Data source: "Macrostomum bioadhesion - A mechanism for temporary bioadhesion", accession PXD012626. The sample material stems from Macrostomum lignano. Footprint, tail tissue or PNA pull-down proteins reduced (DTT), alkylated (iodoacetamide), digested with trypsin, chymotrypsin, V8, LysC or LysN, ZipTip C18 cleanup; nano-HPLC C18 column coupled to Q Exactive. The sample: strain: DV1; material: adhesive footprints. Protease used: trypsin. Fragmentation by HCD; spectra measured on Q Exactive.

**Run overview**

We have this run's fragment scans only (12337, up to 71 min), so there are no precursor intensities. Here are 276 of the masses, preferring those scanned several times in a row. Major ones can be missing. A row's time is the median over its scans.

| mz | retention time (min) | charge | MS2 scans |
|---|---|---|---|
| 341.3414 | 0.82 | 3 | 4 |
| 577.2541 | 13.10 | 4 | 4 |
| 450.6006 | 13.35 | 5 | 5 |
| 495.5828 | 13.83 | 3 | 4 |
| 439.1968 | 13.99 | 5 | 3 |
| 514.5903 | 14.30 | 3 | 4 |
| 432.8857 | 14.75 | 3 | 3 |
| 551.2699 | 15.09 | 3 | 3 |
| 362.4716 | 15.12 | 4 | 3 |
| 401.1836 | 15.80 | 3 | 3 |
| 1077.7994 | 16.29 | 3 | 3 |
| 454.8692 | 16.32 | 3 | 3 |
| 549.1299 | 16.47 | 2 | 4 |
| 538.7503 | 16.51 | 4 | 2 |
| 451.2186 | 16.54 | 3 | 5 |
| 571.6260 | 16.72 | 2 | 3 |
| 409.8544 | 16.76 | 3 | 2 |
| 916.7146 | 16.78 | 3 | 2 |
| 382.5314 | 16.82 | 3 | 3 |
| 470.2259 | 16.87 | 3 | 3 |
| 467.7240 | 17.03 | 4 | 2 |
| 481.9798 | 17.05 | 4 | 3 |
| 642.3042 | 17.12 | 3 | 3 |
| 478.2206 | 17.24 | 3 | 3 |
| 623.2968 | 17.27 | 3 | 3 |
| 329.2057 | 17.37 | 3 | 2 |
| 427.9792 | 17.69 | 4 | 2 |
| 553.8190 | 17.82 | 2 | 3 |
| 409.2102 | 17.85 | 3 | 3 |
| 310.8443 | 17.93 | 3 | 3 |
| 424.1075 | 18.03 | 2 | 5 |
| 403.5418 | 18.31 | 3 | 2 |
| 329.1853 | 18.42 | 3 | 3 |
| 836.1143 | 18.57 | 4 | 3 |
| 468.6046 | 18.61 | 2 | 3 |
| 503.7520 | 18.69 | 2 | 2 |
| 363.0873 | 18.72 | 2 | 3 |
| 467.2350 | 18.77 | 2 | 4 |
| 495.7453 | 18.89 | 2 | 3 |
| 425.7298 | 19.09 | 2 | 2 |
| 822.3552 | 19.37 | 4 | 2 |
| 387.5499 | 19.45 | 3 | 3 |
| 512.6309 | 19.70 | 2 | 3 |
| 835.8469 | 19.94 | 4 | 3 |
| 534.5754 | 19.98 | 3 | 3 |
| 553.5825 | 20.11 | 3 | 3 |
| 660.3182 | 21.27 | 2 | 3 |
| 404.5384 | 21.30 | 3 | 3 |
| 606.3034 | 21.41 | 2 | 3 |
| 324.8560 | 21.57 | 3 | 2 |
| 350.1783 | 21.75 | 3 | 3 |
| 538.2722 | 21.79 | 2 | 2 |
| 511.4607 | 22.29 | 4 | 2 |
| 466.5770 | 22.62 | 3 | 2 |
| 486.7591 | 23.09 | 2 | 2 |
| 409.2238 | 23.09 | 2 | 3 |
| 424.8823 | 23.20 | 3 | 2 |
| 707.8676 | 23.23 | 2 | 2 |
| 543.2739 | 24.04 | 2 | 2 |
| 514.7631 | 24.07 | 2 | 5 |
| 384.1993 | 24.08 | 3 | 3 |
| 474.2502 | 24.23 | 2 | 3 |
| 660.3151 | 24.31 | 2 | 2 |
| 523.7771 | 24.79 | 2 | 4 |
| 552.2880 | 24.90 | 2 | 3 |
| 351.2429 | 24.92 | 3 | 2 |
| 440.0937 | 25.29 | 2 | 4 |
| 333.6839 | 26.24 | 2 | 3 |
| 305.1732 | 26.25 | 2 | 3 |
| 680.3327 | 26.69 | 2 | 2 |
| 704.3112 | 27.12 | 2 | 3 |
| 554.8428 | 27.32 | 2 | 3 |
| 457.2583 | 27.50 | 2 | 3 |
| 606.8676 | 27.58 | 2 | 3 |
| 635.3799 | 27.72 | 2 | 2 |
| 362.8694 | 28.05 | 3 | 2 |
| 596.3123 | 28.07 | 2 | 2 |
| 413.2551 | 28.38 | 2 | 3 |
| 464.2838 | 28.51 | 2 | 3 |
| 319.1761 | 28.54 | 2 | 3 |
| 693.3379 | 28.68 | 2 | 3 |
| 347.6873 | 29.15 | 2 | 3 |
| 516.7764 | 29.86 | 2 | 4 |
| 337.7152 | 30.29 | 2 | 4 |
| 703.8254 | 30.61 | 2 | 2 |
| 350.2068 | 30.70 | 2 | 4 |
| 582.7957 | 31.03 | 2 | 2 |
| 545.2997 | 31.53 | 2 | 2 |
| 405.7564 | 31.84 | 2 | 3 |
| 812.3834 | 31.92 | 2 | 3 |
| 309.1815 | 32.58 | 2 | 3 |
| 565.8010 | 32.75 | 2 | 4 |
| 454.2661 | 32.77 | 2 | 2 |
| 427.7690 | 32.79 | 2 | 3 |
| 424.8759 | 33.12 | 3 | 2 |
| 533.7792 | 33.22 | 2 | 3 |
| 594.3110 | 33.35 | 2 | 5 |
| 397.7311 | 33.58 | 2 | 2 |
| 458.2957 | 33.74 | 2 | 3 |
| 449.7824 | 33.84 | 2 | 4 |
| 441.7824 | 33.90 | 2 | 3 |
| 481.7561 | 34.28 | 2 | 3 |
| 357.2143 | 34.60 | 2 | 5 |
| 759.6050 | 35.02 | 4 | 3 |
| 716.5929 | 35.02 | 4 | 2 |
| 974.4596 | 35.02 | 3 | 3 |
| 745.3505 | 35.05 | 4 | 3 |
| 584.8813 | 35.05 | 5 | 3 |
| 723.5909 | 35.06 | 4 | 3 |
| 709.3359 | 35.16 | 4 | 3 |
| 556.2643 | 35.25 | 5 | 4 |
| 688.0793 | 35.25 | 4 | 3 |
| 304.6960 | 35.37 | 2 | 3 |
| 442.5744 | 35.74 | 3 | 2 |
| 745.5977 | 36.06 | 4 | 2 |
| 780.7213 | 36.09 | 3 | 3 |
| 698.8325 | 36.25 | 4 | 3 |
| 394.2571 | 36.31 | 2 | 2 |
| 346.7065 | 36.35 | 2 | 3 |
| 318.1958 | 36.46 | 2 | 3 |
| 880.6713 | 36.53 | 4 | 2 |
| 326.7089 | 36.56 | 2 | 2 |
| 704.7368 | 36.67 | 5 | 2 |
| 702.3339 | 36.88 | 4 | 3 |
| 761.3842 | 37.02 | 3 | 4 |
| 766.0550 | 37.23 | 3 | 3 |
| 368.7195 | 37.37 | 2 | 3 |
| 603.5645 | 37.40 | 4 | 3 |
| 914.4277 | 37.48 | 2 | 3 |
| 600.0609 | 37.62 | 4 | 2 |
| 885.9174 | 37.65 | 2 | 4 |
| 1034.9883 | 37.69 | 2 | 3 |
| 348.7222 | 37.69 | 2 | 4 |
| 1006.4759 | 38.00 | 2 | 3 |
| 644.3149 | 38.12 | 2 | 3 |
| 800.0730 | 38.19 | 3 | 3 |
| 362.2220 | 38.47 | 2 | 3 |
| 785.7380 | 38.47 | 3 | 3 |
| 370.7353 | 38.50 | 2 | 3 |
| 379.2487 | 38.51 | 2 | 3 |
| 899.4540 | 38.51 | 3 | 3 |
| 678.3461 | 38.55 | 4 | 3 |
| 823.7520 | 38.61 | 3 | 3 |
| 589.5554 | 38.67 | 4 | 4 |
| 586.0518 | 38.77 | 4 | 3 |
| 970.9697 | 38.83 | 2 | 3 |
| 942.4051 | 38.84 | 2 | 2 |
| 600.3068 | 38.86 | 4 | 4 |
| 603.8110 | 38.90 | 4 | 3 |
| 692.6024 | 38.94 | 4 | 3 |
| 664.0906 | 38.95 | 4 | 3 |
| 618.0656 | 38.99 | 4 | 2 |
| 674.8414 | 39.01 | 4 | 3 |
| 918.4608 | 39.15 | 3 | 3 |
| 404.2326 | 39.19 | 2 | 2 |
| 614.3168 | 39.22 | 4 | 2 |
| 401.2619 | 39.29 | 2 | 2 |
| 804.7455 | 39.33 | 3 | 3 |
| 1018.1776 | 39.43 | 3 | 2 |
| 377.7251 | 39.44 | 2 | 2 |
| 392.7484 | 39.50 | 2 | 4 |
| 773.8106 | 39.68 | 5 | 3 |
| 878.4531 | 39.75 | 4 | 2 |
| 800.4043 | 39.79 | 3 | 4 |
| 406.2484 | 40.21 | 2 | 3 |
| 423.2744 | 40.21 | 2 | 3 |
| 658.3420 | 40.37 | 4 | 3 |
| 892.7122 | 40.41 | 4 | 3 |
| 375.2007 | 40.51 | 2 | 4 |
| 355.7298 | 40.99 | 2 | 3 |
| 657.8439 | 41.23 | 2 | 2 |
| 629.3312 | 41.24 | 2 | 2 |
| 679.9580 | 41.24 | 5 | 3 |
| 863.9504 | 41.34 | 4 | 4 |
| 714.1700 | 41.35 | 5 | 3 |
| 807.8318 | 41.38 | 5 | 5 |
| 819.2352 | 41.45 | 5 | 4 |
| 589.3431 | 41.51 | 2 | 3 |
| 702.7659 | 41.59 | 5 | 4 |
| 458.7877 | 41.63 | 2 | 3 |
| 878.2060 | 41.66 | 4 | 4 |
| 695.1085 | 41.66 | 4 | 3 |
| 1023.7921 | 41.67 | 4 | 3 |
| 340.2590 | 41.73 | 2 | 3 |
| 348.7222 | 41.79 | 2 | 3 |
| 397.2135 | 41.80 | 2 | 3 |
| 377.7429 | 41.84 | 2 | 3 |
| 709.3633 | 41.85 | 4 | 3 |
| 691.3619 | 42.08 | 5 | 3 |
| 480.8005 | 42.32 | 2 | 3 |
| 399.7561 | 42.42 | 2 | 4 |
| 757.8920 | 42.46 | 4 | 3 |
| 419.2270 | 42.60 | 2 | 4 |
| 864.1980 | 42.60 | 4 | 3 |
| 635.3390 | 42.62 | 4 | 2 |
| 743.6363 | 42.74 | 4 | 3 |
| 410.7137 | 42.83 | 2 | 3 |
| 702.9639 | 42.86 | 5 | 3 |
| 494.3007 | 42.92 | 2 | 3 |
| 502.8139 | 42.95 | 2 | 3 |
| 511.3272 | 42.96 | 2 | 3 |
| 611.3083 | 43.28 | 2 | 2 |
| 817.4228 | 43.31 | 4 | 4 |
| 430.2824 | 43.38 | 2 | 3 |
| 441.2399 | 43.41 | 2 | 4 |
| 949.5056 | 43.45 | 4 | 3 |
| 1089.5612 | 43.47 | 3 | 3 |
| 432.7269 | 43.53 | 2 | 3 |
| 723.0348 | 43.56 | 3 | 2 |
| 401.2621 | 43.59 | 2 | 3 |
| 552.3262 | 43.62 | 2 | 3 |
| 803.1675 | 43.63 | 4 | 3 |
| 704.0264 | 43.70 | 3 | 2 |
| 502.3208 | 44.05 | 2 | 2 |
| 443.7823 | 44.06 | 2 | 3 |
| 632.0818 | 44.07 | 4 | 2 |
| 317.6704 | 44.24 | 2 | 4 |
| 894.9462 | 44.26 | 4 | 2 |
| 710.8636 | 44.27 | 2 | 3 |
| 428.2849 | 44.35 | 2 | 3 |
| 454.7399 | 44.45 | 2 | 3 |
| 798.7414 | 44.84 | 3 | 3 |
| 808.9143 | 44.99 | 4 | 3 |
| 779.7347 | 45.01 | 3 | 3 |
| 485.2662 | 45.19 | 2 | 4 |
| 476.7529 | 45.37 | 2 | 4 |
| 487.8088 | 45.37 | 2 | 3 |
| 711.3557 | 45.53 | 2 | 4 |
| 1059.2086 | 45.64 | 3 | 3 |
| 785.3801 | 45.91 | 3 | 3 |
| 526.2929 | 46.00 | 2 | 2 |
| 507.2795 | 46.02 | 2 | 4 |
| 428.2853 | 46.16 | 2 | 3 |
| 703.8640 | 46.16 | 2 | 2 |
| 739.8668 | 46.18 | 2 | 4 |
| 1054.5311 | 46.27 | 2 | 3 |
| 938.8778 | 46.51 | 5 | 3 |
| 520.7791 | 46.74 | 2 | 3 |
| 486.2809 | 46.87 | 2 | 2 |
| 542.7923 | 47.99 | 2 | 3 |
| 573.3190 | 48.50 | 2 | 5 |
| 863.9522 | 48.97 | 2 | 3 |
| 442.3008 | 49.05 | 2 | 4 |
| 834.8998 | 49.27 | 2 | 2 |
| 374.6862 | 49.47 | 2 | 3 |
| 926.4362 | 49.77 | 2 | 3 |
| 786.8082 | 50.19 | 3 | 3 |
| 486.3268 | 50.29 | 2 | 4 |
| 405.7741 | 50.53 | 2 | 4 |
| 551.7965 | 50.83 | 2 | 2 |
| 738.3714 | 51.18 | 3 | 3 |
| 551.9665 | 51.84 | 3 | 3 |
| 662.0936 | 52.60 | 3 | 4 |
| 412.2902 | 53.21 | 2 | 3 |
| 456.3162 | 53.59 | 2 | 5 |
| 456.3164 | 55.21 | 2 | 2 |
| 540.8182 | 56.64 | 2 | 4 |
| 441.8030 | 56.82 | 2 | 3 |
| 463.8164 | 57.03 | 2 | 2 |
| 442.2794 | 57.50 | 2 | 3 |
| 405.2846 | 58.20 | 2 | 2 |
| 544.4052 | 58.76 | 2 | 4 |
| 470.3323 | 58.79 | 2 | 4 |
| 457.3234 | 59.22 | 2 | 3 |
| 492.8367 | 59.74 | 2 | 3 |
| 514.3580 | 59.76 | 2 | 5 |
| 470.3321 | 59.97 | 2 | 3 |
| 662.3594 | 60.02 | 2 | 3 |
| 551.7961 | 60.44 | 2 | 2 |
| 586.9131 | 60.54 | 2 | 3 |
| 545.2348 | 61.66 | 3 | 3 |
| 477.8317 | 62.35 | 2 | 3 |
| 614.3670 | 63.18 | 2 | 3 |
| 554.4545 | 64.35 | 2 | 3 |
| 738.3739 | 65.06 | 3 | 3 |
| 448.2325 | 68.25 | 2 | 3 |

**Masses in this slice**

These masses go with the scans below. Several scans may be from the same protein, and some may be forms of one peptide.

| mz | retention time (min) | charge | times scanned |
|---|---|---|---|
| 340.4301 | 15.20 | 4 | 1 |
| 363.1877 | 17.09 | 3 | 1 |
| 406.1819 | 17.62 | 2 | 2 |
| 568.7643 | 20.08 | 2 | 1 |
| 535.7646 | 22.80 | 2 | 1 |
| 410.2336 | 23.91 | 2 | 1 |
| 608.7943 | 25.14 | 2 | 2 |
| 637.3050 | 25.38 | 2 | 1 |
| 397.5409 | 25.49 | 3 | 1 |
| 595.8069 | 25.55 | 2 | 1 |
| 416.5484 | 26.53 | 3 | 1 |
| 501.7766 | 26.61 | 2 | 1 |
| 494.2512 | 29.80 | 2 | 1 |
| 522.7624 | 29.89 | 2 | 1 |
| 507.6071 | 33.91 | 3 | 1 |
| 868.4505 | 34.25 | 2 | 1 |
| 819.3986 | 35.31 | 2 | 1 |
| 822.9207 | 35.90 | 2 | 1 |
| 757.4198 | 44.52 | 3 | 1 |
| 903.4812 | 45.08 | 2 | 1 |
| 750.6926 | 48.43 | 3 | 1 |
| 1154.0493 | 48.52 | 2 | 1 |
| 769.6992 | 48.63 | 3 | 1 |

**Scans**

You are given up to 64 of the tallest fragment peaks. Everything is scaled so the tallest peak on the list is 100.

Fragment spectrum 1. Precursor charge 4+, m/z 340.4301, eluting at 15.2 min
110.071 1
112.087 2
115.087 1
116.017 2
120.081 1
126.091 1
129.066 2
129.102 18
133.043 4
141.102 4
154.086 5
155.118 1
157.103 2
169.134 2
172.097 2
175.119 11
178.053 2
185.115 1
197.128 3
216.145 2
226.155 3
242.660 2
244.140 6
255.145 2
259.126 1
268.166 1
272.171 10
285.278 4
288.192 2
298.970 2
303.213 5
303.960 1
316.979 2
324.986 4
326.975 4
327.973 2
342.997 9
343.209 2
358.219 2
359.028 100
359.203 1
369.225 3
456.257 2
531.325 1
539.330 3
Ion assignments: 110.071 -> imm(H); 112.087 -> imm(R-NH3); 175.119 -> y1; 185.115 -> y3^2; 226.155 -> b2; 255.145 -> y2-NH3; 272.171 -> y2; 369.225 -> y3; 539.330 -> y5
Suggested sequence: KPHPDDQAVPPR selected as M+2
Confidence: 30%
Other candidates: RSPQQC(cam)AIDKR, 5%

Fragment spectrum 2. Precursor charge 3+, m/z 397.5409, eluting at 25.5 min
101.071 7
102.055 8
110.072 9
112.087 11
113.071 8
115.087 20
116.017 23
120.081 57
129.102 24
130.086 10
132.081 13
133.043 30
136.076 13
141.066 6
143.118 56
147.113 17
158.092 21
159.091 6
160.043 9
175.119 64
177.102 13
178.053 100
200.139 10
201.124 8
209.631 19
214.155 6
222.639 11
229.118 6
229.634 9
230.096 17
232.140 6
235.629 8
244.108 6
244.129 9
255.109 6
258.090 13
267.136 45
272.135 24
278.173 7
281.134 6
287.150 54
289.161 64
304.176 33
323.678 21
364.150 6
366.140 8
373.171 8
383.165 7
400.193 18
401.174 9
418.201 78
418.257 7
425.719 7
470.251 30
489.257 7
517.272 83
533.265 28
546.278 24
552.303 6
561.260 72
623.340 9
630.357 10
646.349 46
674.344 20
Ion assignments: 102.055 -> imm(E); 112.087 -> imm(R-NH3); 120.081 -> imm(F); 133.043 -> imm(C(cam)); 158.092 -> y1-NH3; 175.119 -> y1; 201.124 -> internal-VE-CO; 229.118 -> internal-VE; 230.096 -> internal-PC(cam)-CO; 258.090 -> internal-PC(cam); 272.135 -> y2-NH3; 281.134 -> b4^2; 287.150 -> b2-NH3; 289.161 -> y2; 304.176 -> b2; 400.193 -> y3-H2O; 401.174 -> y3-NH3; 418.201 -> y3; 517.272 -> y4; 533.265 -> a4; 561.260 -> b4; 630.357 -> y5; 646.349 -> a5; 674.344 -> b5
Suggested sequence: FRPC(cam)IVENR
Confidence: 99%

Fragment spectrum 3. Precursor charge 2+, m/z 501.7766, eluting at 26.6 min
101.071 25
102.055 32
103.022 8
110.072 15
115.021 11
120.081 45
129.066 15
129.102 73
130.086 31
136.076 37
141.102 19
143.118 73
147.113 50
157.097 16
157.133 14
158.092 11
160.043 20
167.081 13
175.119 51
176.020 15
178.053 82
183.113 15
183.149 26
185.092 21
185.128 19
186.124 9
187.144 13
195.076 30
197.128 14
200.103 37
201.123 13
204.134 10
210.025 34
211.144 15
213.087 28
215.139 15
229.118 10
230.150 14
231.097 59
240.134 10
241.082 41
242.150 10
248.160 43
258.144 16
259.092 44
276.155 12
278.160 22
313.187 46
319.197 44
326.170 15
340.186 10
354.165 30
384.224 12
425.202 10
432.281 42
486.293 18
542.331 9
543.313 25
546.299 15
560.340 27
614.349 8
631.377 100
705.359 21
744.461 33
Ion assignments: 101.071 -> imm(Q); 102.055 -> a1; 129.102 -> y1-H2O; 130.086 -> y1-NH3; 147.113 -> y1; 230.150 -> y2-H2O; 231.097 -> a2; 241.082 -> b2-H2O; 248.160 -> y2; 259.092 -> b2; 313.187 -> internal-IAQ; 319.197 -> y3; 354.165 -> b3-H2O; 384.224 -> internal-AQLA; 425.202 -> b4-H2O; 432.281 -> y4; 542.331 -> y5-H2O; 543.313 -> y5-NH3; 560.340 -> y5; 614.349 -> y6-NH3; 631.377 -> y6; 744.461 -> y7
Suggested sequence: EEIAQLATK
Confidence: 99%

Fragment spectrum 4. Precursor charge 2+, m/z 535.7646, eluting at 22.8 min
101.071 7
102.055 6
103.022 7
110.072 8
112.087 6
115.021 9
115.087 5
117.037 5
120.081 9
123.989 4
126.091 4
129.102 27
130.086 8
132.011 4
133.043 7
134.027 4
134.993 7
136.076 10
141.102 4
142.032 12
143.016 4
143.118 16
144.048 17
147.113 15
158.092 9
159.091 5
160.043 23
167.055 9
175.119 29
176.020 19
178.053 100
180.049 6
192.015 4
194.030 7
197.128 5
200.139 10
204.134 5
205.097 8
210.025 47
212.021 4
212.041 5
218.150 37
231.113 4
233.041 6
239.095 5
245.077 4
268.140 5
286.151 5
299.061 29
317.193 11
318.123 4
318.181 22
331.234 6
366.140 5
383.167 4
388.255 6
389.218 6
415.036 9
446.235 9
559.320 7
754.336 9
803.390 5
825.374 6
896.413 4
Ion assignments: 101.071 -> imm(Q); 102.055 -> imm(E); 112.087 -> imm(R-NH3); 158.092 -> y1-NH3; 175.119 -> y1; 268.140 -> b2; 317.193 -> y3; 366.140 -> b3-NH3; 383.167 -> b3; 446.235 -> y4; 559.320 -> y5; 754.336 -> b6; 803.390 -> y7; 825.374 -> b7; 896.413 -> b8
Suggested sequence: (pyro)-QRDEIEAAR
Confidence: 90%

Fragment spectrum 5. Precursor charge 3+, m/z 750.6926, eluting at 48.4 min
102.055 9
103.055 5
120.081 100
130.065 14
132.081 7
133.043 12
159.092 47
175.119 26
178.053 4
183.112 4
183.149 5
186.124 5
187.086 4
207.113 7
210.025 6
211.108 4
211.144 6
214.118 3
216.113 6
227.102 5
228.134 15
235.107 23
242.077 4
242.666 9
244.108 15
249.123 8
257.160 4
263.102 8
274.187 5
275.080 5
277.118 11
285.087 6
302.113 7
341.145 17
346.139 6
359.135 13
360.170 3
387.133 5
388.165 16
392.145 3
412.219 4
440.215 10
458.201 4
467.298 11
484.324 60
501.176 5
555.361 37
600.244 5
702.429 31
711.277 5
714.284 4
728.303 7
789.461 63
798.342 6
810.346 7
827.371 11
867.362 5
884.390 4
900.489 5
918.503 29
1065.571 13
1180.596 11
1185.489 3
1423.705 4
Ion assignments: 102.055 -> imm(E); 120.081 -> imm(F); 133.043 -> imm(C(cam)); 159.092 -> imm(W); 175.119 -> y1; 183.149 -> internal-PL-CO; 186.124 -> internal-NV-CO; 207.113 -> internal-SF-CO; 211.108 -> b2-NH3; 211.144 -> internal-PL; 214.118 -> internal-NV; 216.113 -> internal-GW-CO; 227.102 -> internal-PE; 228.134 -> b2; 235.107 -> internal-SF; 242.666 -> y4^2; 244.108 -> internal-GW; 249.123 -> internal-FE-CO; 257.160 -> y2-NH3; 263.102 -> internal-DF; 274.187 -> y2; 275.080 -> internal-NC(cam); 277.118 -> internal-FE; 302.113 -> internal-WD; 341.145 -> internal-PEN; 359.135 -> internal-GWD; 360.170 -> a3; 387.133 -> internal-C(cam)PE; 388.165 -> b3; 392.145 -> internal-DFE; 440.215 -> internal-PENV; 458.201 -> internal-VGWD; 467.298 -> y4-NH3; 484.324 -> y4; 501.176 -> internal-NC(cam)PE; 555.361 -> y5; 702.429 -> y6; 711.277 -> b6-NH3; 728.303 -> b6; 789.461 -> y7; 810.346 -> b7-NH3; 827.371 -> b7; 867.362 -> b8-NH3; 884.390 -> b8; 900.489 -> y8-H2O; 918.503 -> y8; 1065.571 -> y9; 1180.596 -> y10; 1185.489 -> b10; 1423.705 -> y12
Suggested sequence: INC(cam)PENVGWDFESFAPLVR
Confidence: 99%

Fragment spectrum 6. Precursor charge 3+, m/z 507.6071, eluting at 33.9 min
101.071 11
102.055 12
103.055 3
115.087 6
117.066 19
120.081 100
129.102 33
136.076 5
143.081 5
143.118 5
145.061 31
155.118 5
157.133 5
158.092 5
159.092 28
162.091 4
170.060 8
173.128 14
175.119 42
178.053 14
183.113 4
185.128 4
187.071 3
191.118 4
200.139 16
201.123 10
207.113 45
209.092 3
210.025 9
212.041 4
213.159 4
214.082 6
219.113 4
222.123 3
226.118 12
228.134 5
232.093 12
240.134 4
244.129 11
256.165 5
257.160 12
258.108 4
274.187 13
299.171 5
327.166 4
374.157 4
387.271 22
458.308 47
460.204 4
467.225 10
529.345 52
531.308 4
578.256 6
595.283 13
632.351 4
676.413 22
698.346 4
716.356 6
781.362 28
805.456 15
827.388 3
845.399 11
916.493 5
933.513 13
Ion assignments: 101.071 -> imm(Q); 102.055 -> imm(E); 115.087 -> internal-AA-CO; 117.066 -> a2; 120.081 -> imm(F); 143.081 -> internal-AA; 145.061 -> b2; 157.133 -> internal-AL-CO; 158.092 -> y1-NH3; 173.128 -> internal-SL-CO; 175.119 -> y1; 183.113 -> internal-SL-H2O; 185.128 -> internal-AL; 191.118 -> internal-FA-CO; 201.123 -> internal-SL; 213.159 -> internal-LV; 214.082 -> b3-H2O; 219.113 -> internal-FA; 232.093 -> b3; 244.129 -> internal-DK; 256.165 -> internal-AAL; 257.160 -> y2-NH3; 258.108 -> internal-QE; 274.187 -> y2; 327.166 -> b4-H2O; 387.271 -> y3; 458.308 -> y4; 460.204 -> b5; 529.345 -> y5; 531.308 -> y9^2; 676.413 -> y6; 698.346 -> b7-H2O; 716.356 -> b7; 805.456 -> y7; 827.388 -> b8-H2O; 845.399 -> b8; 916.493 -> y8-NH3; 933.513 -> y8
Suggested sequence: SGSLDKQEFAALVR
Confidence: 99%

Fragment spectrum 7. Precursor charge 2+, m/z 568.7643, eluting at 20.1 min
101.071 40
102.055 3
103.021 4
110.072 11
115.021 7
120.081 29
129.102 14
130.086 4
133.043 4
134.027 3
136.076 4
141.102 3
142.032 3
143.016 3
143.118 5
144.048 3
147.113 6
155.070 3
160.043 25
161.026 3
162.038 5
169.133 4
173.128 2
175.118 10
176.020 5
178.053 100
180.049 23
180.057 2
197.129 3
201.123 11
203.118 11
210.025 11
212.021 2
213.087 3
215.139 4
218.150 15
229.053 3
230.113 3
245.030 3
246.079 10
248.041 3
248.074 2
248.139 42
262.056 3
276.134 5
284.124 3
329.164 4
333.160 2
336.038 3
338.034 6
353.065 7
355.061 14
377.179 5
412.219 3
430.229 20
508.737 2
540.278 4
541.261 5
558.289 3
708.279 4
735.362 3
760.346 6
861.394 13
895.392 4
Ion assignments: 101.071 -> a1; 120.081 -> imm(F); 129.102 -> y1-H2O; 130.086 -> y1-NH3; 147.113 -> y1; 201.123 -> y2-NH3; 218.150 -> y2; 248.139 -> a2; 276.134 -> b2; 284.124 -> internal-PDA; 377.179 -> b3; 412.219 -> y4-H2O; 430.229 -> y4; 540.278 -> y5-H2O; 541.261 -> y5-NH3; 558.289 -> y5; 760.346 -> y7; 861.394 -> y8
Suggested sequence: (cam)-AFTSDQPDAK
Confidence: 75%

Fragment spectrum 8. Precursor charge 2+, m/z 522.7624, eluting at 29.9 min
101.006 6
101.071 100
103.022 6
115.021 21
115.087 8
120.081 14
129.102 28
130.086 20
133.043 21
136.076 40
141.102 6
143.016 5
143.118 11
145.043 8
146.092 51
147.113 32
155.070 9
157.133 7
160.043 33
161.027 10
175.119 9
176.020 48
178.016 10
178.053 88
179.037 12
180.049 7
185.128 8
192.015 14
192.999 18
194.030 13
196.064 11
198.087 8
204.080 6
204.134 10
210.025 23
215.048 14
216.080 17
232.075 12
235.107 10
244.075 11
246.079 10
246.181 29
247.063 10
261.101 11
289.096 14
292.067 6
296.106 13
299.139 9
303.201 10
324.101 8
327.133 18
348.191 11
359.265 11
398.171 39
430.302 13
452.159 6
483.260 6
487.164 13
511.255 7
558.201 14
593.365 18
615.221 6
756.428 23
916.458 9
Ion assignments: 101.071 -> a1; 129.102 -> y1-H2O; 130.086 -> y1-NH3; 133.043 -> imm(C(cam)); 136.076 -> imm(Y); 147.113 -> y1; 246.181 -> y2; 261.101 -> a2; 289.096 -> b2; 348.191 -> internal-YAI; 359.265 -> y3; 398.171 -> internal-YYA; 430.302 -> y4; 452.159 -> b3; 487.164 -> internal-C(cam)YY; 511.255 -> internal-YYAI; 558.201 -> internal-C(cam)YYA; 593.365 -> y5; 615.221 -> b4; 756.428 -> y6; 916.458 -> y7
Suggested sequence: (cam)-AC(cam)YYAIVK
Confidence: 90%

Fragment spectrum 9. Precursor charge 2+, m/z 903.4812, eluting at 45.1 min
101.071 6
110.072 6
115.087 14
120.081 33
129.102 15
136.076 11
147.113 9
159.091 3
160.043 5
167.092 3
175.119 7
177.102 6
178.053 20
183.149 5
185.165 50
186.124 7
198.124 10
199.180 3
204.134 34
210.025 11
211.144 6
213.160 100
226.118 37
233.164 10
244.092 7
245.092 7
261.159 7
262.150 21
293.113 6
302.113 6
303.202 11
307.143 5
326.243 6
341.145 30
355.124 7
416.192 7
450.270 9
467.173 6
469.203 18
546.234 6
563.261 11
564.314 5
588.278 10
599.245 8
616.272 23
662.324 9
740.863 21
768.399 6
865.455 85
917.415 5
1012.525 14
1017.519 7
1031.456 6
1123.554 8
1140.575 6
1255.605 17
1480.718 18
Ion assignments: 101.071 -> imm(Q); 120.081 -> imm(F); 129.102 -> y1-H2O; 147.113 -> y1; 183.149 -> internal-IP-CO; 185.165 -> a2; 186.124 -> y2-H2O; 198.124 -> internal-PQ-CO; 204.134 -> y2; 211.144 -> internal-IP; 213.160 -> b2; 226.118 -> internal-PQ; 244.092 -> internal-QD; 303.202 -> y3; 326.243 -> b3; 341.145 -> internal-PQD; 416.192 -> internal-PGFN; 450.270 -> y4; 469.203 -> internal-PQDQ; 563.261 -> internal-PGFNF; 564.314 -> y5; 616.272 -> internal-PQDQF; 662.324 -> internal-PGFNFV; 740.863 -> y13^2; 768.399 -> y7; 865.455 -> y8; 1012.525 -> y9; 1123.554 -> y10-NH3; 1140.575 -> y10; 1255.605 -> y11; 1480.718 -> y13
Suggested sequence: VLIPQDQFPGFNFVGK
Confidence: 99%

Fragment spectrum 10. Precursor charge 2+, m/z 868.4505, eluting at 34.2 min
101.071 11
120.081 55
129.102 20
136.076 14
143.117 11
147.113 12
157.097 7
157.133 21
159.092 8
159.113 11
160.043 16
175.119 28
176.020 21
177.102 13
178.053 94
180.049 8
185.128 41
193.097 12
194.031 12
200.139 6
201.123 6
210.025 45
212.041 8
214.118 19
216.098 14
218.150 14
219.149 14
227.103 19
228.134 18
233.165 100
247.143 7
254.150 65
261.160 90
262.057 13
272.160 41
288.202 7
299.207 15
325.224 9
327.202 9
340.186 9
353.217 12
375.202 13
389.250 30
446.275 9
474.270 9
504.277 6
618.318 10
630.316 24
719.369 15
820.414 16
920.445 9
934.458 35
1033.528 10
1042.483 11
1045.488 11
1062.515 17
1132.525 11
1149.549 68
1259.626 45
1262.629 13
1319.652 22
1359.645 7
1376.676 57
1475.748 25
Ion assignments: 101.071 -> imm(Q); 120.081 -> imm(F); 129.102 -> internal-VG-CO; 157.097 -> internal-VG; 175.119 -> y1; 201.123 -> internal-LS; 214.118 -> internal-VGG; 216.098 -> internal-SQ; 219.149 -> internal-FV-CO; 228.134 -> internal-GGL; 233.165 -> a2; 247.143 -> internal-FV; 261.160 -> b2; 288.202 -> y2; 327.202 -> internal-VGGL; 389.250 -> y3; 446.275 -> a5; 474.270 -> b5; 504.277 -> y4; 618.318 -> y5; 719.369 -> y6; 820.414 -> y7; 934.458 -> y8; 1045.488 -> y9-NH3; 1062.515 -> y9; 1132.525 -> y10-NH3; 1149.549 -> y10; 1262.629 -> y11; 1319.652 -> y12; 1359.645 -> y13-NH3; 1376.676 -> y13; 1475.748 -> y14
Suggested sequence: IFVGGLSQNTTNDTLR
Confidence: 99%

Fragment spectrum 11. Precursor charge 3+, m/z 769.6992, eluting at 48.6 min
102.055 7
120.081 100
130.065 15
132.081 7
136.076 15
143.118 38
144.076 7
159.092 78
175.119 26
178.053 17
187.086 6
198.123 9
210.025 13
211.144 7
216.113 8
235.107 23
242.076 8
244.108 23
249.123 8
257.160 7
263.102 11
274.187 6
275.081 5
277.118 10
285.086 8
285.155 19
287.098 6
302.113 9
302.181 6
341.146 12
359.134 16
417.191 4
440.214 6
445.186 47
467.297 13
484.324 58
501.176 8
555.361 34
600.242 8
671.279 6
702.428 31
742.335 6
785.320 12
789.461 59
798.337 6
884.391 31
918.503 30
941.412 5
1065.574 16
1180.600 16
Relative to scan 5, this peptide measures about 57.02 Da heavier. Recurring here: that scan's y2, y4, y5, y6, y7, y8, y9 and y10. Moved by the same mass: that scan's b2 to 285.155, b3 to 445.186, b6 to 785.320, b7 to 884.391, b8 to 941.412.
Ion assignments: 102.055 -> imm(E); 120.081 -> imm(F); 143.118 -> a1; 159.092 -> imm(W); 175.119 -> y1; 211.144 -> internal-PL; 216.113 -> internal-GW-CO; 235.107 -> internal-SF; 244.108 -> internal-GW; 249.123 -> internal-FE-CO; 257.160 -> a2; 263.102 -> internal-DF; 274.187 -> y2; 275.081 -> internal-NC(cam); 277.118 -> internal-FE; 285.155 -> b2; 302.113 -> internal-WD; 341.146 -> internal-PEN; 359.134 -> internal-GWD; 417.191 -> a3; 440.214 -> internal-PENV; 445.186 -> b3; 467.297 -> y4-NH3; 484.324 -> y4; 501.176 -> internal-NC(cam)PE; 555.361 -> y5; 671.279 -> b5; 702.428 -> y6; 785.320 -> b6; 789.461 -> y7; 884.391 -> b7; 918.503 -> y8; 941.412 -> b8; 1065.574 -> y9; 1180.600 -> y10
Suggested sequence: (cam)-INC(cam)PENVGWDFESFAPLVR
Confidence: 75%

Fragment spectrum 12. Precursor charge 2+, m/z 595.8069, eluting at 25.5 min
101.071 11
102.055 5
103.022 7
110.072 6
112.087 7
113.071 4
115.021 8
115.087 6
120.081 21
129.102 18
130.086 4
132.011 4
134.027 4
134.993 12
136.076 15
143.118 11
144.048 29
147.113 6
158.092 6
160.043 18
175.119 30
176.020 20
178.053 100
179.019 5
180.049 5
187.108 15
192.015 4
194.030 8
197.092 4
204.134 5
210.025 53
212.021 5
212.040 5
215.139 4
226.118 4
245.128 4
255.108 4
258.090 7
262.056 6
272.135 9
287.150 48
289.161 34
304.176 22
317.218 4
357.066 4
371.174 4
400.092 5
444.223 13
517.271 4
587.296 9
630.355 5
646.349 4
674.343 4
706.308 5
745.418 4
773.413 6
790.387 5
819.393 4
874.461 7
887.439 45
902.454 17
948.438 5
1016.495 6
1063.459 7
Same neutral mass as scan 2, at another charge and at about the same time. The peaks in common include scan 2's b2, b5, y1, y2, y4 and y5.
Ion assignments: 102.055 -> imm(E); 112.087 -> imm(R-NH3); 120.081 -> imm(F); 158.092 -> y1-NH3; 175.119 -> y1; 272.135 -> y2-NH3; 287.150 -> b2-NH3; 289.161 -> y2; 304.176 -> b2; 371.174 -> internal-PC(cam)I; 444.223 -> y7^2; 517.271 -> y4; 587.296 -> parent-NH3^2; 630.355 -> y5; 646.349 -> a5; 674.343 -> b5; 745.418 -> a6; 773.413 -> b6; 790.387 -> y6; 874.461 -> a7; 887.439 -> y7; 902.454 -> b7; 1016.495 -> b8
Suggested sequence: FRPC(cam)IVENR
Confidence: 99%

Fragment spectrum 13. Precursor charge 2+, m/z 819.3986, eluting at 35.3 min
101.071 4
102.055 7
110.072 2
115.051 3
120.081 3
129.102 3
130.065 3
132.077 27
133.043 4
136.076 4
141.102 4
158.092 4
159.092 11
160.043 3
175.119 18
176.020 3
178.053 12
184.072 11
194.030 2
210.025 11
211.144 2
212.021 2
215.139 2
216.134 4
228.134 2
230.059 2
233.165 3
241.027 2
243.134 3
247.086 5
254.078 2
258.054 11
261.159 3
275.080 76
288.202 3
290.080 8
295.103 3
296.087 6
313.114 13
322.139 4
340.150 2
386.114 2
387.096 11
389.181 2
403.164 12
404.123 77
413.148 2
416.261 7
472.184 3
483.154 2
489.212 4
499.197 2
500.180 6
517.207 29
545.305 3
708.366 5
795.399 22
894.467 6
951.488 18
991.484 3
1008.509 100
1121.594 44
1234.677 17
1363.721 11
Ion assignments: 101.071 -> imm(Q); 102.055 -> imm(E); 115.051 -> internal-GG; 133.043 -> imm(C(cam)); 136.076 -> imm(Y); 158.092 -> y1-NH3; 175.119 -> y1; 215.139 -> internal-EL-CO; 228.134 -> internal-IGG; 243.134 -> internal-EL; 247.086 -> a2; 258.054 -> b2-NH3; 275.080 -> b2; 288.202 -> y2; 290.080 -> internal-C(cam)E; 386.114 -> b3-H2O; 387.096 -> b3-NH3; 403.164 -> internal-C(cam)EL; 404.123 -> b3; 416.261 -> y3; 489.212 -> a4; 499.197 -> b4-H2O; 500.180 -> b4-NH3; 517.207 -> b4; 545.305 -> y4; 708.366 -> y5; 795.399 -> y6; 894.467 -> y7; 951.488 -> y8; 991.484 -> y9-NH3; 1008.509 -> y9; 1121.594 -> y10; 1234.677 -> y11; 1363.721 -> y12
Suggested sequence: NC(cam)ELIGGVSYEQIR
Confidence: 99%

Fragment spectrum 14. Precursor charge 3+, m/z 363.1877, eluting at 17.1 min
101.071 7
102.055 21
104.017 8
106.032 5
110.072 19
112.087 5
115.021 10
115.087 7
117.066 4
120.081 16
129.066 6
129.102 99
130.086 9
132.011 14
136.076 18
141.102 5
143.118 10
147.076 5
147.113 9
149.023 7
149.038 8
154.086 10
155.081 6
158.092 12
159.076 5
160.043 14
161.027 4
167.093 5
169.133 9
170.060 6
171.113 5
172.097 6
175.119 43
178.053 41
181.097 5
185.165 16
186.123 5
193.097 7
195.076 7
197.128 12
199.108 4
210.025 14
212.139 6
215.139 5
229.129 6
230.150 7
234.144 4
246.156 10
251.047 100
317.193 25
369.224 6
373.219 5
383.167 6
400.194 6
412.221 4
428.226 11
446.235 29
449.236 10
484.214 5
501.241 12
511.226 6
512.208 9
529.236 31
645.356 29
Relative to scan 4, the neutral mass is about 17.03 Da heavier. The peaks in common include scan 4's y1, y3 and y4. Moved by the same mass: scan 4's b3 to 400.194.
Ion assignments: 101.071 -> a1; 102.055 -> imm(E); 112.087 -> imm(R-NH3); 158.092 -> y1-NH3; 175.119 -> y1; 229.129 -> y2-NH3; 246.156 -> y2; 317.193 -> y3; 383.167 -> b3-NH3; 400.194 -> b3; 428.226 -> y4-H2O; 446.235 -> y4; 501.241 -> a4; 511.226 -> b4-H2O; 512.208 -> b4-NH3; 529.236 -> b4
Suggested sequence: QRDEIEAAR
Confidence: 99%

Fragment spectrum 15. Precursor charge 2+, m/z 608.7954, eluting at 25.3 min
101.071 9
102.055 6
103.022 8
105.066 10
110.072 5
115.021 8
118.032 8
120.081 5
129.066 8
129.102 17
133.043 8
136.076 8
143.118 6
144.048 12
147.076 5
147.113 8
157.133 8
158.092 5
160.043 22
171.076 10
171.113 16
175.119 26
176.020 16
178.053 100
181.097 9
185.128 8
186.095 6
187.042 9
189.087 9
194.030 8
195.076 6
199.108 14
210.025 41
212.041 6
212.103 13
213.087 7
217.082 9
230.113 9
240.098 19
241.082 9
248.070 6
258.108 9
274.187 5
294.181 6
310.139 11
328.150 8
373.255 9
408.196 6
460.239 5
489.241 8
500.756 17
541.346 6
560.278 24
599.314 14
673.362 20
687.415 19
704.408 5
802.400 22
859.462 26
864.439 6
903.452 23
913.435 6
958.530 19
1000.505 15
Ion assignments: 102.055 -> imm(E); 158.092 -> y1-NH3; 175.119 -> y1; 189.087 -> a2; 217.082 -> b2; 310.139 -> internal-PTE-H2O; 328.150 -> internal-PTE; 489.241 -> y4; 500.756 -> y9^2; 560.278 -> y5; 673.362 -> y6; 802.400 -> y7; 903.452 -> y8; 1000.505 -> y9
Suggested sequence: TDPTEIANAER
Confidence: 99%
Further peaks fit a co-eluting peptide: QEVGDTNVVVR, 2+, precursor 608.32. Ions: 258.108 -> b2; 274.187 -> y2; 373.255 -> y3; 687.415 -> y6; 859.462 -> y8; 958.530 -> y9

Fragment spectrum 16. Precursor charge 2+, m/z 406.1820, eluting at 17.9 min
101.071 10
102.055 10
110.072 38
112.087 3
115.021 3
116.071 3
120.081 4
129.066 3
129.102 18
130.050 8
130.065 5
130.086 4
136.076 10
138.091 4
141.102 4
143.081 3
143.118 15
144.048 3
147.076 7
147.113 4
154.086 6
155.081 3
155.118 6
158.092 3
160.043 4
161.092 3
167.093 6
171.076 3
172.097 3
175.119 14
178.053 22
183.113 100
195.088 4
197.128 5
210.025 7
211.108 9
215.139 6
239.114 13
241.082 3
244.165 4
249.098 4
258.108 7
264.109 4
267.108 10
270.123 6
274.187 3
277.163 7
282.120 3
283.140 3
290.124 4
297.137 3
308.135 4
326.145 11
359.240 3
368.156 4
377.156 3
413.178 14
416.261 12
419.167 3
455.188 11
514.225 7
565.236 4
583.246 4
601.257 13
Ion assignments: no ion series assigned
Suggested sequence: not identified

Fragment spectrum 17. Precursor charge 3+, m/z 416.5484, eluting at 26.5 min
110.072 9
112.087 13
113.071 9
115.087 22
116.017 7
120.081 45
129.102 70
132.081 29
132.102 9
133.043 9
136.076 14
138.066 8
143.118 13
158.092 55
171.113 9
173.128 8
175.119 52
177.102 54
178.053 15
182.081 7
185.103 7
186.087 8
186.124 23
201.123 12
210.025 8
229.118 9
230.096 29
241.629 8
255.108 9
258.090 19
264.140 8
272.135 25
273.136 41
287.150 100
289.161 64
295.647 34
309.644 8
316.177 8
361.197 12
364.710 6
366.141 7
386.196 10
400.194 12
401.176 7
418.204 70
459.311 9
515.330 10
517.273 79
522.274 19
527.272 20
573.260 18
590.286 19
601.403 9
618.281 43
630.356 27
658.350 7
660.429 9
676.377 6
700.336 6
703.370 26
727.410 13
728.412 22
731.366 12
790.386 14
Relative to scan 2, this peptide measures about 57.02 Da heavier. Recurring here: scan 2's y1, y2, y3, y4 and y5. Moved by the same mass, divided by the ion's charge: scan 2's b2 to 361.197, b4 to 618.281, b4^2 to 309.644, b5 to 731.366.
Ion assignments: 112.087 -> imm(R-NH3); 120.081 -> imm(F); 133.043 -> imm(C(cam)); 158.092 -> y1-NH3; 175.119 -> y1; 177.102 -> a1; 201.123 -> internal-VE-CO; 229.118 -> internal-VE; 230.096 -> internal-PC(cam)-CO; 258.090 -> internal-PC(cam); 272.135 -> y2-NH3; 289.161 -> y2; 309.644 -> b4^2; 361.197 -> b2; 400.194 -> y3-H2O; 401.176 -> y3-NH3; 418.204 -> y3; 517.273 -> y4; 522.274 -> y8^2; 527.272 -> internal-RPC(cam)I; 590.286 -> a4; 618.281 -> b4; 630.356 -> y5; 703.370 -> a5; 731.366 -> b5; 790.386 -> y6
Suggested sequence: (cam)-FRPC(cam)IVENR
Confidence: 90%

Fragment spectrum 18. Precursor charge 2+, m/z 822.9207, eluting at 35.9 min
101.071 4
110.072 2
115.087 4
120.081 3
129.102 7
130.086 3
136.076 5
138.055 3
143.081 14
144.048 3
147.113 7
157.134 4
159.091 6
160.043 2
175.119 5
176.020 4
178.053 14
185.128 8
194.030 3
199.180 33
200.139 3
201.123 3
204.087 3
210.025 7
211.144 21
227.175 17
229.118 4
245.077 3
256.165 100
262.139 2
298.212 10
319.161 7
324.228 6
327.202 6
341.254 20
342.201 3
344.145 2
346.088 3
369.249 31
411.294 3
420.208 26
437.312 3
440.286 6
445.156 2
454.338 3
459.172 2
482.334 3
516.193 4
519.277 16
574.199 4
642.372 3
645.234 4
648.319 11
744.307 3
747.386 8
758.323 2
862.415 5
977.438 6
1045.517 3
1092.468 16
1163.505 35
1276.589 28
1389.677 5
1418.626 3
Ion assignments: 115.087 -> a2; 129.102 -> y1-H2O; 130.086 -> y1-NH3; 143.081 -> b2; 147.113 -> y1; 157.134 -> internal-AL-CO; 185.128 -> internal-AL; 199.180 -> internal-LI-CO; 201.123 -> internal-VT; 227.175 -> internal-LI; 229.118 -> internal-VE; 256.165 -> b3; 262.139 -> y2; 298.212 -> internal-ALI; 319.161 -> y3; 341.254 -> a4; 344.145 -> internal-DVE; 346.088 -> internal-DDD; 369.249 -> b4; 411.294 -> internal-ALIL; 420.208 -> y4; 445.156 -> internal-DDDV; 454.338 -> a5; 459.172 -> internal-DDVE; 482.334 -> b5; 519.277 -> y5; 648.319 -> y6; 747.386 -> y7; 862.415 -> y8; 977.438 -> y9; 1092.468 -> y10; 1163.505 -> y11; 1276.589 -> y12; 1389.677 -> y13
Suggested sequence: AALILADDDVEVTGDK
Confidence: 99%

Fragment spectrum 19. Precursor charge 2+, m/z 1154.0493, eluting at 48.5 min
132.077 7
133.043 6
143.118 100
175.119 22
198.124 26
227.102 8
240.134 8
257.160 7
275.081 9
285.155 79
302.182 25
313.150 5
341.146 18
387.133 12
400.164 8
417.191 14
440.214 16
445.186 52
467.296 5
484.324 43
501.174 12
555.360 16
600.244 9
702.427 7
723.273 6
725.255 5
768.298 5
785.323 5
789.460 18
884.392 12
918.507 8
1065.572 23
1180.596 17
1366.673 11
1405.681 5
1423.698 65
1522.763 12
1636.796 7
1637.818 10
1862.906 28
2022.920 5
Relative to scan 5, this peptide measures about 57.03 Da heavier. Recurring here: that scan's y4, y5, y6, y7, y8, y9, y10 and y12. Moved by the same mass: that scan's b2 to 285.155, b3 to 445.186, b6 to 785.323, b7 to 884.392.
Ion assignments: 133.043 -> imm(C(cam)); 143.118 -> a1; 175.119 -> y1; 227.102 -> internal-PE; 257.160 -> a2; 275.081 -> internal-NC(cam); 285.155 -> b2; 341.146 -> internal-PEN; 387.133 -> internal-C(cam)PE; 417.191 -> a3; 440.214 -> internal-PENV; 445.186 -> b3; 467.296 -> y4-NH3; 484.324 -> y4; 501.174 -> internal-NC(cam)PE; 555.360 -> y5; 702.427 -> y6; 768.298 -> b6-NH3; 785.323 -> b6; 789.460 -> y7; 884.392 -> b7; 918.507 -> y8; 1065.572 -> y9; 1180.596 -> y10; 1366.673 -> y11; 1405.681 -> y12-H2O; 1423.698 -> y12; 1522.763 -> y13; 1636.796 -> y14; 1862.906 -> y16; 2022.920 -> y17
Suggested sequence: (cam)-INC(cam)PENVGWDFESFAPLVR
Confidence: 70%

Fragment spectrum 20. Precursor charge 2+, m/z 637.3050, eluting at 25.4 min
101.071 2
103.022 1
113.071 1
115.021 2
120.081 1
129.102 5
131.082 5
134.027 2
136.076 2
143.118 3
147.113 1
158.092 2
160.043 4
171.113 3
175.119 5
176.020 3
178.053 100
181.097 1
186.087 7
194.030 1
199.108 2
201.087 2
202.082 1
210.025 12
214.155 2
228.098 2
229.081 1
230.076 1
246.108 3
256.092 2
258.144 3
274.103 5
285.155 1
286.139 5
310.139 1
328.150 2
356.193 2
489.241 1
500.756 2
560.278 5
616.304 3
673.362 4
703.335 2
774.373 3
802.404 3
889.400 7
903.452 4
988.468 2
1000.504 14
Against scan 15, the neutral mass is about 57.02 Da heavier. Recurring here: that scan's y1, y4, y5, y6, y7, y8, y9 and y9^2. Shifted by that mass: that scan's b2 to 274.103.
Ion assignments: 131.082 -> a1; 158.092 -> y1-NH3; 175.119 -> y1; 246.108 -> a2; 256.092 -> b2-H2O; 274.103 -> b2; 310.139 -> internal-PTE-H2O; 328.150 -> internal-PTE; 489.241 -> y4; 500.756 -> y9^2; 560.278 -> y5; 673.362 -> y6; 802.404 -> y7; 903.452 -> y8; 1000.504 -> y9
Suggested sequence: (cam)-TDPTEIANAER
Confidence: 65%
Other candidates: TD(cam)PTEIANAER, 10%

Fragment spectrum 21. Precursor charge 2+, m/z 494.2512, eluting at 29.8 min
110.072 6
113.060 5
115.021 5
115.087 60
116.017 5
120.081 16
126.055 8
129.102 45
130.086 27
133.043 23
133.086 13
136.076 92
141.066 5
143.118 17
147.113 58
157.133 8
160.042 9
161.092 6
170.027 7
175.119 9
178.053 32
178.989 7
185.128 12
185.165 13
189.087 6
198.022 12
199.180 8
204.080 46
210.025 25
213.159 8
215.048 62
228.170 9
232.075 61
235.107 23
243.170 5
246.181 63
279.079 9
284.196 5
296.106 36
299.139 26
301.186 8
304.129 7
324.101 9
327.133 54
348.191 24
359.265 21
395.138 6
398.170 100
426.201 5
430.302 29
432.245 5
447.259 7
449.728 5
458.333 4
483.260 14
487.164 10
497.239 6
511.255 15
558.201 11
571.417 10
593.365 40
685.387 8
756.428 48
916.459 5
Against scan 8, the neutral mass is about 57.02 Da lighter. Recurring here: scan 8's y1, y2, y3, y4, y5, y6 and y7. Shifted by that mass: that scan's b2 to 232.075, b3 to 395.138, b4 to 558.201.
Ion assignments: 129.102 -> y1-H2O; 130.086 -> y1-NH3; 133.043 -> imm(C(cam)); 136.076 -> imm(Y); 147.113 -> y1; 204.080 -> a2; 228.170 -> y2-H2O; 232.075 -> b2; 246.181 -> y2; 284.196 -> internal-AIV; 348.191 -> internal-YAI; 359.265 -> y3; 395.138 -> b3; 398.170 -> internal-YYA; 430.302 -> y4; 447.259 -> internal-YAIV; 487.164 -> internal-C(cam)YY; 511.255 -> internal-YYAI; 558.201 -> b4; 593.365 -> y5; 756.428 -> y6; 916.459 -> y7
Suggested sequence: AC(cam)YYAIVK
Confidence: 99%

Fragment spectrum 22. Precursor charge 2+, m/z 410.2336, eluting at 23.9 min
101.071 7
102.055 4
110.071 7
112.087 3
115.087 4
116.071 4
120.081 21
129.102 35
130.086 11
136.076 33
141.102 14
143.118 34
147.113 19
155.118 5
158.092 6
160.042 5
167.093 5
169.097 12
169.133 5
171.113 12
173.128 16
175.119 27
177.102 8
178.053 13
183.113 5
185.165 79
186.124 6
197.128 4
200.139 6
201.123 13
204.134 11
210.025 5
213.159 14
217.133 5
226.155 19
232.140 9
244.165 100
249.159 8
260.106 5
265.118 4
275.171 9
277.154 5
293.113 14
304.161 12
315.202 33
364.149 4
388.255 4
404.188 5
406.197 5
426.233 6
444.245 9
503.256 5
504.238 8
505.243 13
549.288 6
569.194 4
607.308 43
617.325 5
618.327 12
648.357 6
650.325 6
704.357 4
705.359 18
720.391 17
Ion assignments: 102.055 -> imm(E); 129.102 -> y1-H2O; 130.086 -> y1-NH3; 136.076 -> imm(Y); 141.102 -> internal-AP-CO; 147.113 -> y1; 169.097 -> internal-AP; 185.165 -> a2; 213.159 -> b2; 226.155 -> y2-H2O; 244.165 -> y2; 249.159 -> internal-LY-CO; 265.118 -> internal-YE-CO; 277.154 -> internal-LY; 293.113 -> internal-YE; 304.161 -> y5^2; 315.202 -> y3; 364.149 -> internal-YEA; 406.197 -> internal-LYE; 426.233 -> y4-H2O; 444.245 -> y4; 607.308 -> y5; 720.391 -> y6
Suggested sequence: VLYEAPK
Confidence: 99%

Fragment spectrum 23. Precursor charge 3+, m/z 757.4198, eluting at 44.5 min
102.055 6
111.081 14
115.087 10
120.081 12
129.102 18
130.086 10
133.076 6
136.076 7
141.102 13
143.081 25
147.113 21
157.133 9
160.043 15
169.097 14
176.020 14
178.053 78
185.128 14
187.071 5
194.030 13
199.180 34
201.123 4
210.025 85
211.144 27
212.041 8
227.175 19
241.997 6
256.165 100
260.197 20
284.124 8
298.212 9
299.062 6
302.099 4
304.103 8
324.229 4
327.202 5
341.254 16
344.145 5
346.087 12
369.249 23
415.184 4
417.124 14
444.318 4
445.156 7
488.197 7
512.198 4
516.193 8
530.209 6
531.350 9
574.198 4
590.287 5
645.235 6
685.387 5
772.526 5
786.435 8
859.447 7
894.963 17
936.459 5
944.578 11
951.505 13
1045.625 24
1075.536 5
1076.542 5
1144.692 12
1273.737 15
Relative to scan 18, this peptide measures about 625.41 Da heavier. Recurring here: scan 18's b2, b3, b4 and y1. Moved by the same mass: that scan's y3 to 944.578 (y9 here), y4 to 1045.625 (y10 here), y5 to 1144.692 (y11 here), y6 to 1273.737 (y12 here).
Ion assignments: 102.055 -> imm(E); 115.087 -> a2; 129.102 -> y1-H2O; 130.086 -> y1-NH3; 143.081 -> b2; 147.113 -> y1; 256.165 -> b3; 260.197 -> y2; 298.212 -> internal-ALI; 302.099 -> internal-ADD; 341.254 -> a4; 344.145 -> internal-DVE; 346.087 -> internal-DDD; 369.249 -> b4; 415.184 -> internal-LADD; 417.124 -> internal-ADDD; 444.318 -> y4; 445.156 -> internal-DDDV; 531.350 -> y5; 772.526 -> y7; 859.447 -> y16^2; 894.963 -> y17^2; 944.578 -> y9; 951.505 -> y18^2; 1045.625 -> y10; 1144.692 -> y11; 1273.737 -> y12
Suggested sequence: AALILADDDVEVTGDKISAILK
Confidence: 99%

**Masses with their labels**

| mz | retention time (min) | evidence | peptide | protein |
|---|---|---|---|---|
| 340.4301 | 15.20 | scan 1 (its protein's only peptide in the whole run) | KPHPDDQAVPPR selected as M+2 (only a guess) | Dynein axonemal light chain 1 (A0A1I8I9X4), if the peptide is right (rests on one peptide) |
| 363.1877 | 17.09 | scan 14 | QRDEIEAAR | FERM domain-containing protein (A0A267EGW8) |
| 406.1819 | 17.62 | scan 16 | not assigned | - |
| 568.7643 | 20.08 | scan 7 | (cam)-AFTSDQPDAK (uncertain) | EF-hand domain-containing protein (A0A267GI32), if the peptide is right |
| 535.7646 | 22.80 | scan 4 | (pyro)-QRDEIEAAR | FERM domain-containing protein (A0A267EGW8) |
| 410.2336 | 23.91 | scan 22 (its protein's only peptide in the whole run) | VLYEAPK | Uncharacterized protein (A0A267EWG8) (rests on one peptide) |
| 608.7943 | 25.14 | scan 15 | TDPTEIANAER | Uncharacterized protein (A0A267EB74) |
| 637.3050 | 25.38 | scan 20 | (cam)-TDPTEIANAER (uncertain) | Uncharacterized protein (A0A267EB74), if the peptide is right |
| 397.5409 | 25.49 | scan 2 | FRPC(cam)IVENR | Uncharacterized protein (A0A267EB74) |
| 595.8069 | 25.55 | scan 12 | FRPC(cam)IVENR | Uncharacterized protein (A0A267EB74) |
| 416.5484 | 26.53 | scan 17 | (cam)-FRPC(cam)IVENR | Uncharacterized protein (A0A267EB74) |
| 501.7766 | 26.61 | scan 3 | EEIAQLATK | EF-hand domain-containing protein (A0A267GI32) |
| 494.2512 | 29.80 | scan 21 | AC(cam)YYAIVK | Uncharacterized protein (A0A267EB74) |
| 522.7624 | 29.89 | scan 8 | (cam)-AC(cam)YYAIVK | Uncharacterized protein (A0A267EB74) |
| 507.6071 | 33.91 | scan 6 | SGSLDKQEFAALVR | EF-hand domain-containing protein (A0A267GI32) |
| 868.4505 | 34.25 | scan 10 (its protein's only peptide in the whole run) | IFVGGLSQNTTNDTLR | RRM domain-containing protein (A0A1I8JHD9) (rests on one peptide) |
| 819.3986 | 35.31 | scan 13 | NC(cam)ELIGGVSYEQIR | Uncharacterized protein (A0A267EB74) |
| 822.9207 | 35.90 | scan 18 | AALILADDDVEVTGDK | Large ribosomal subunit protein P1 (A0A1I8IGI2) |
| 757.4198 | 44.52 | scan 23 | AALILADDDVEVTGDKISAILK | Large ribosomal subunit protein P1 (A0A1I8IGI2) |
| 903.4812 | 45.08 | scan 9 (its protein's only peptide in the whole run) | VLIPQDQFPGFNFVGK | KH_dom_type_1 domain-containing protein (A0A1I8IW80) (rests on one peptide) |
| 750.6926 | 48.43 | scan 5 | INC(cam)PENVGWDFESFAPLVR | Uncharacterized protein (A0A267EB74) |
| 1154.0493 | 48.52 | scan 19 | (cam)-INC(cam)PENVGWDFESFAPLVR (uncertain) | Uncharacterized protein (A0A267EB74), if the peptide is right |
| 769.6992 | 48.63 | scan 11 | (cam)-INC(cam)PENVGWDFESFAPLVR (uncertain) | Uncharacterized protein (A0A267EB74), if the peptide is right |

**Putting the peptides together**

- Scans 2, 5, 8, 12, 13, 15, 17 and 21: 5 peptides of Uncharacterized protein (BOX15_Mlig029205g1, A0A267EB74). These scans cover residues 44-62, 104-114, 124-146 and 174-181 of its 193 residues. Scans 11, 19 and 20 may belong here too.
- Scans 3 and 6: 2 peptides of EF-hand domain-containing protein (BOX15_Mlig029988g2, A0A267GI32). These scans cover residues 40-53 and 118-126 of its 157 residues. Scan 7 may belong here too.
- Scans 18 and 23: 2 peptides of Large ribosomal subunit protein P1 (A0A1I8IGI2). These scans cover residues 14-35 of its 892 residues.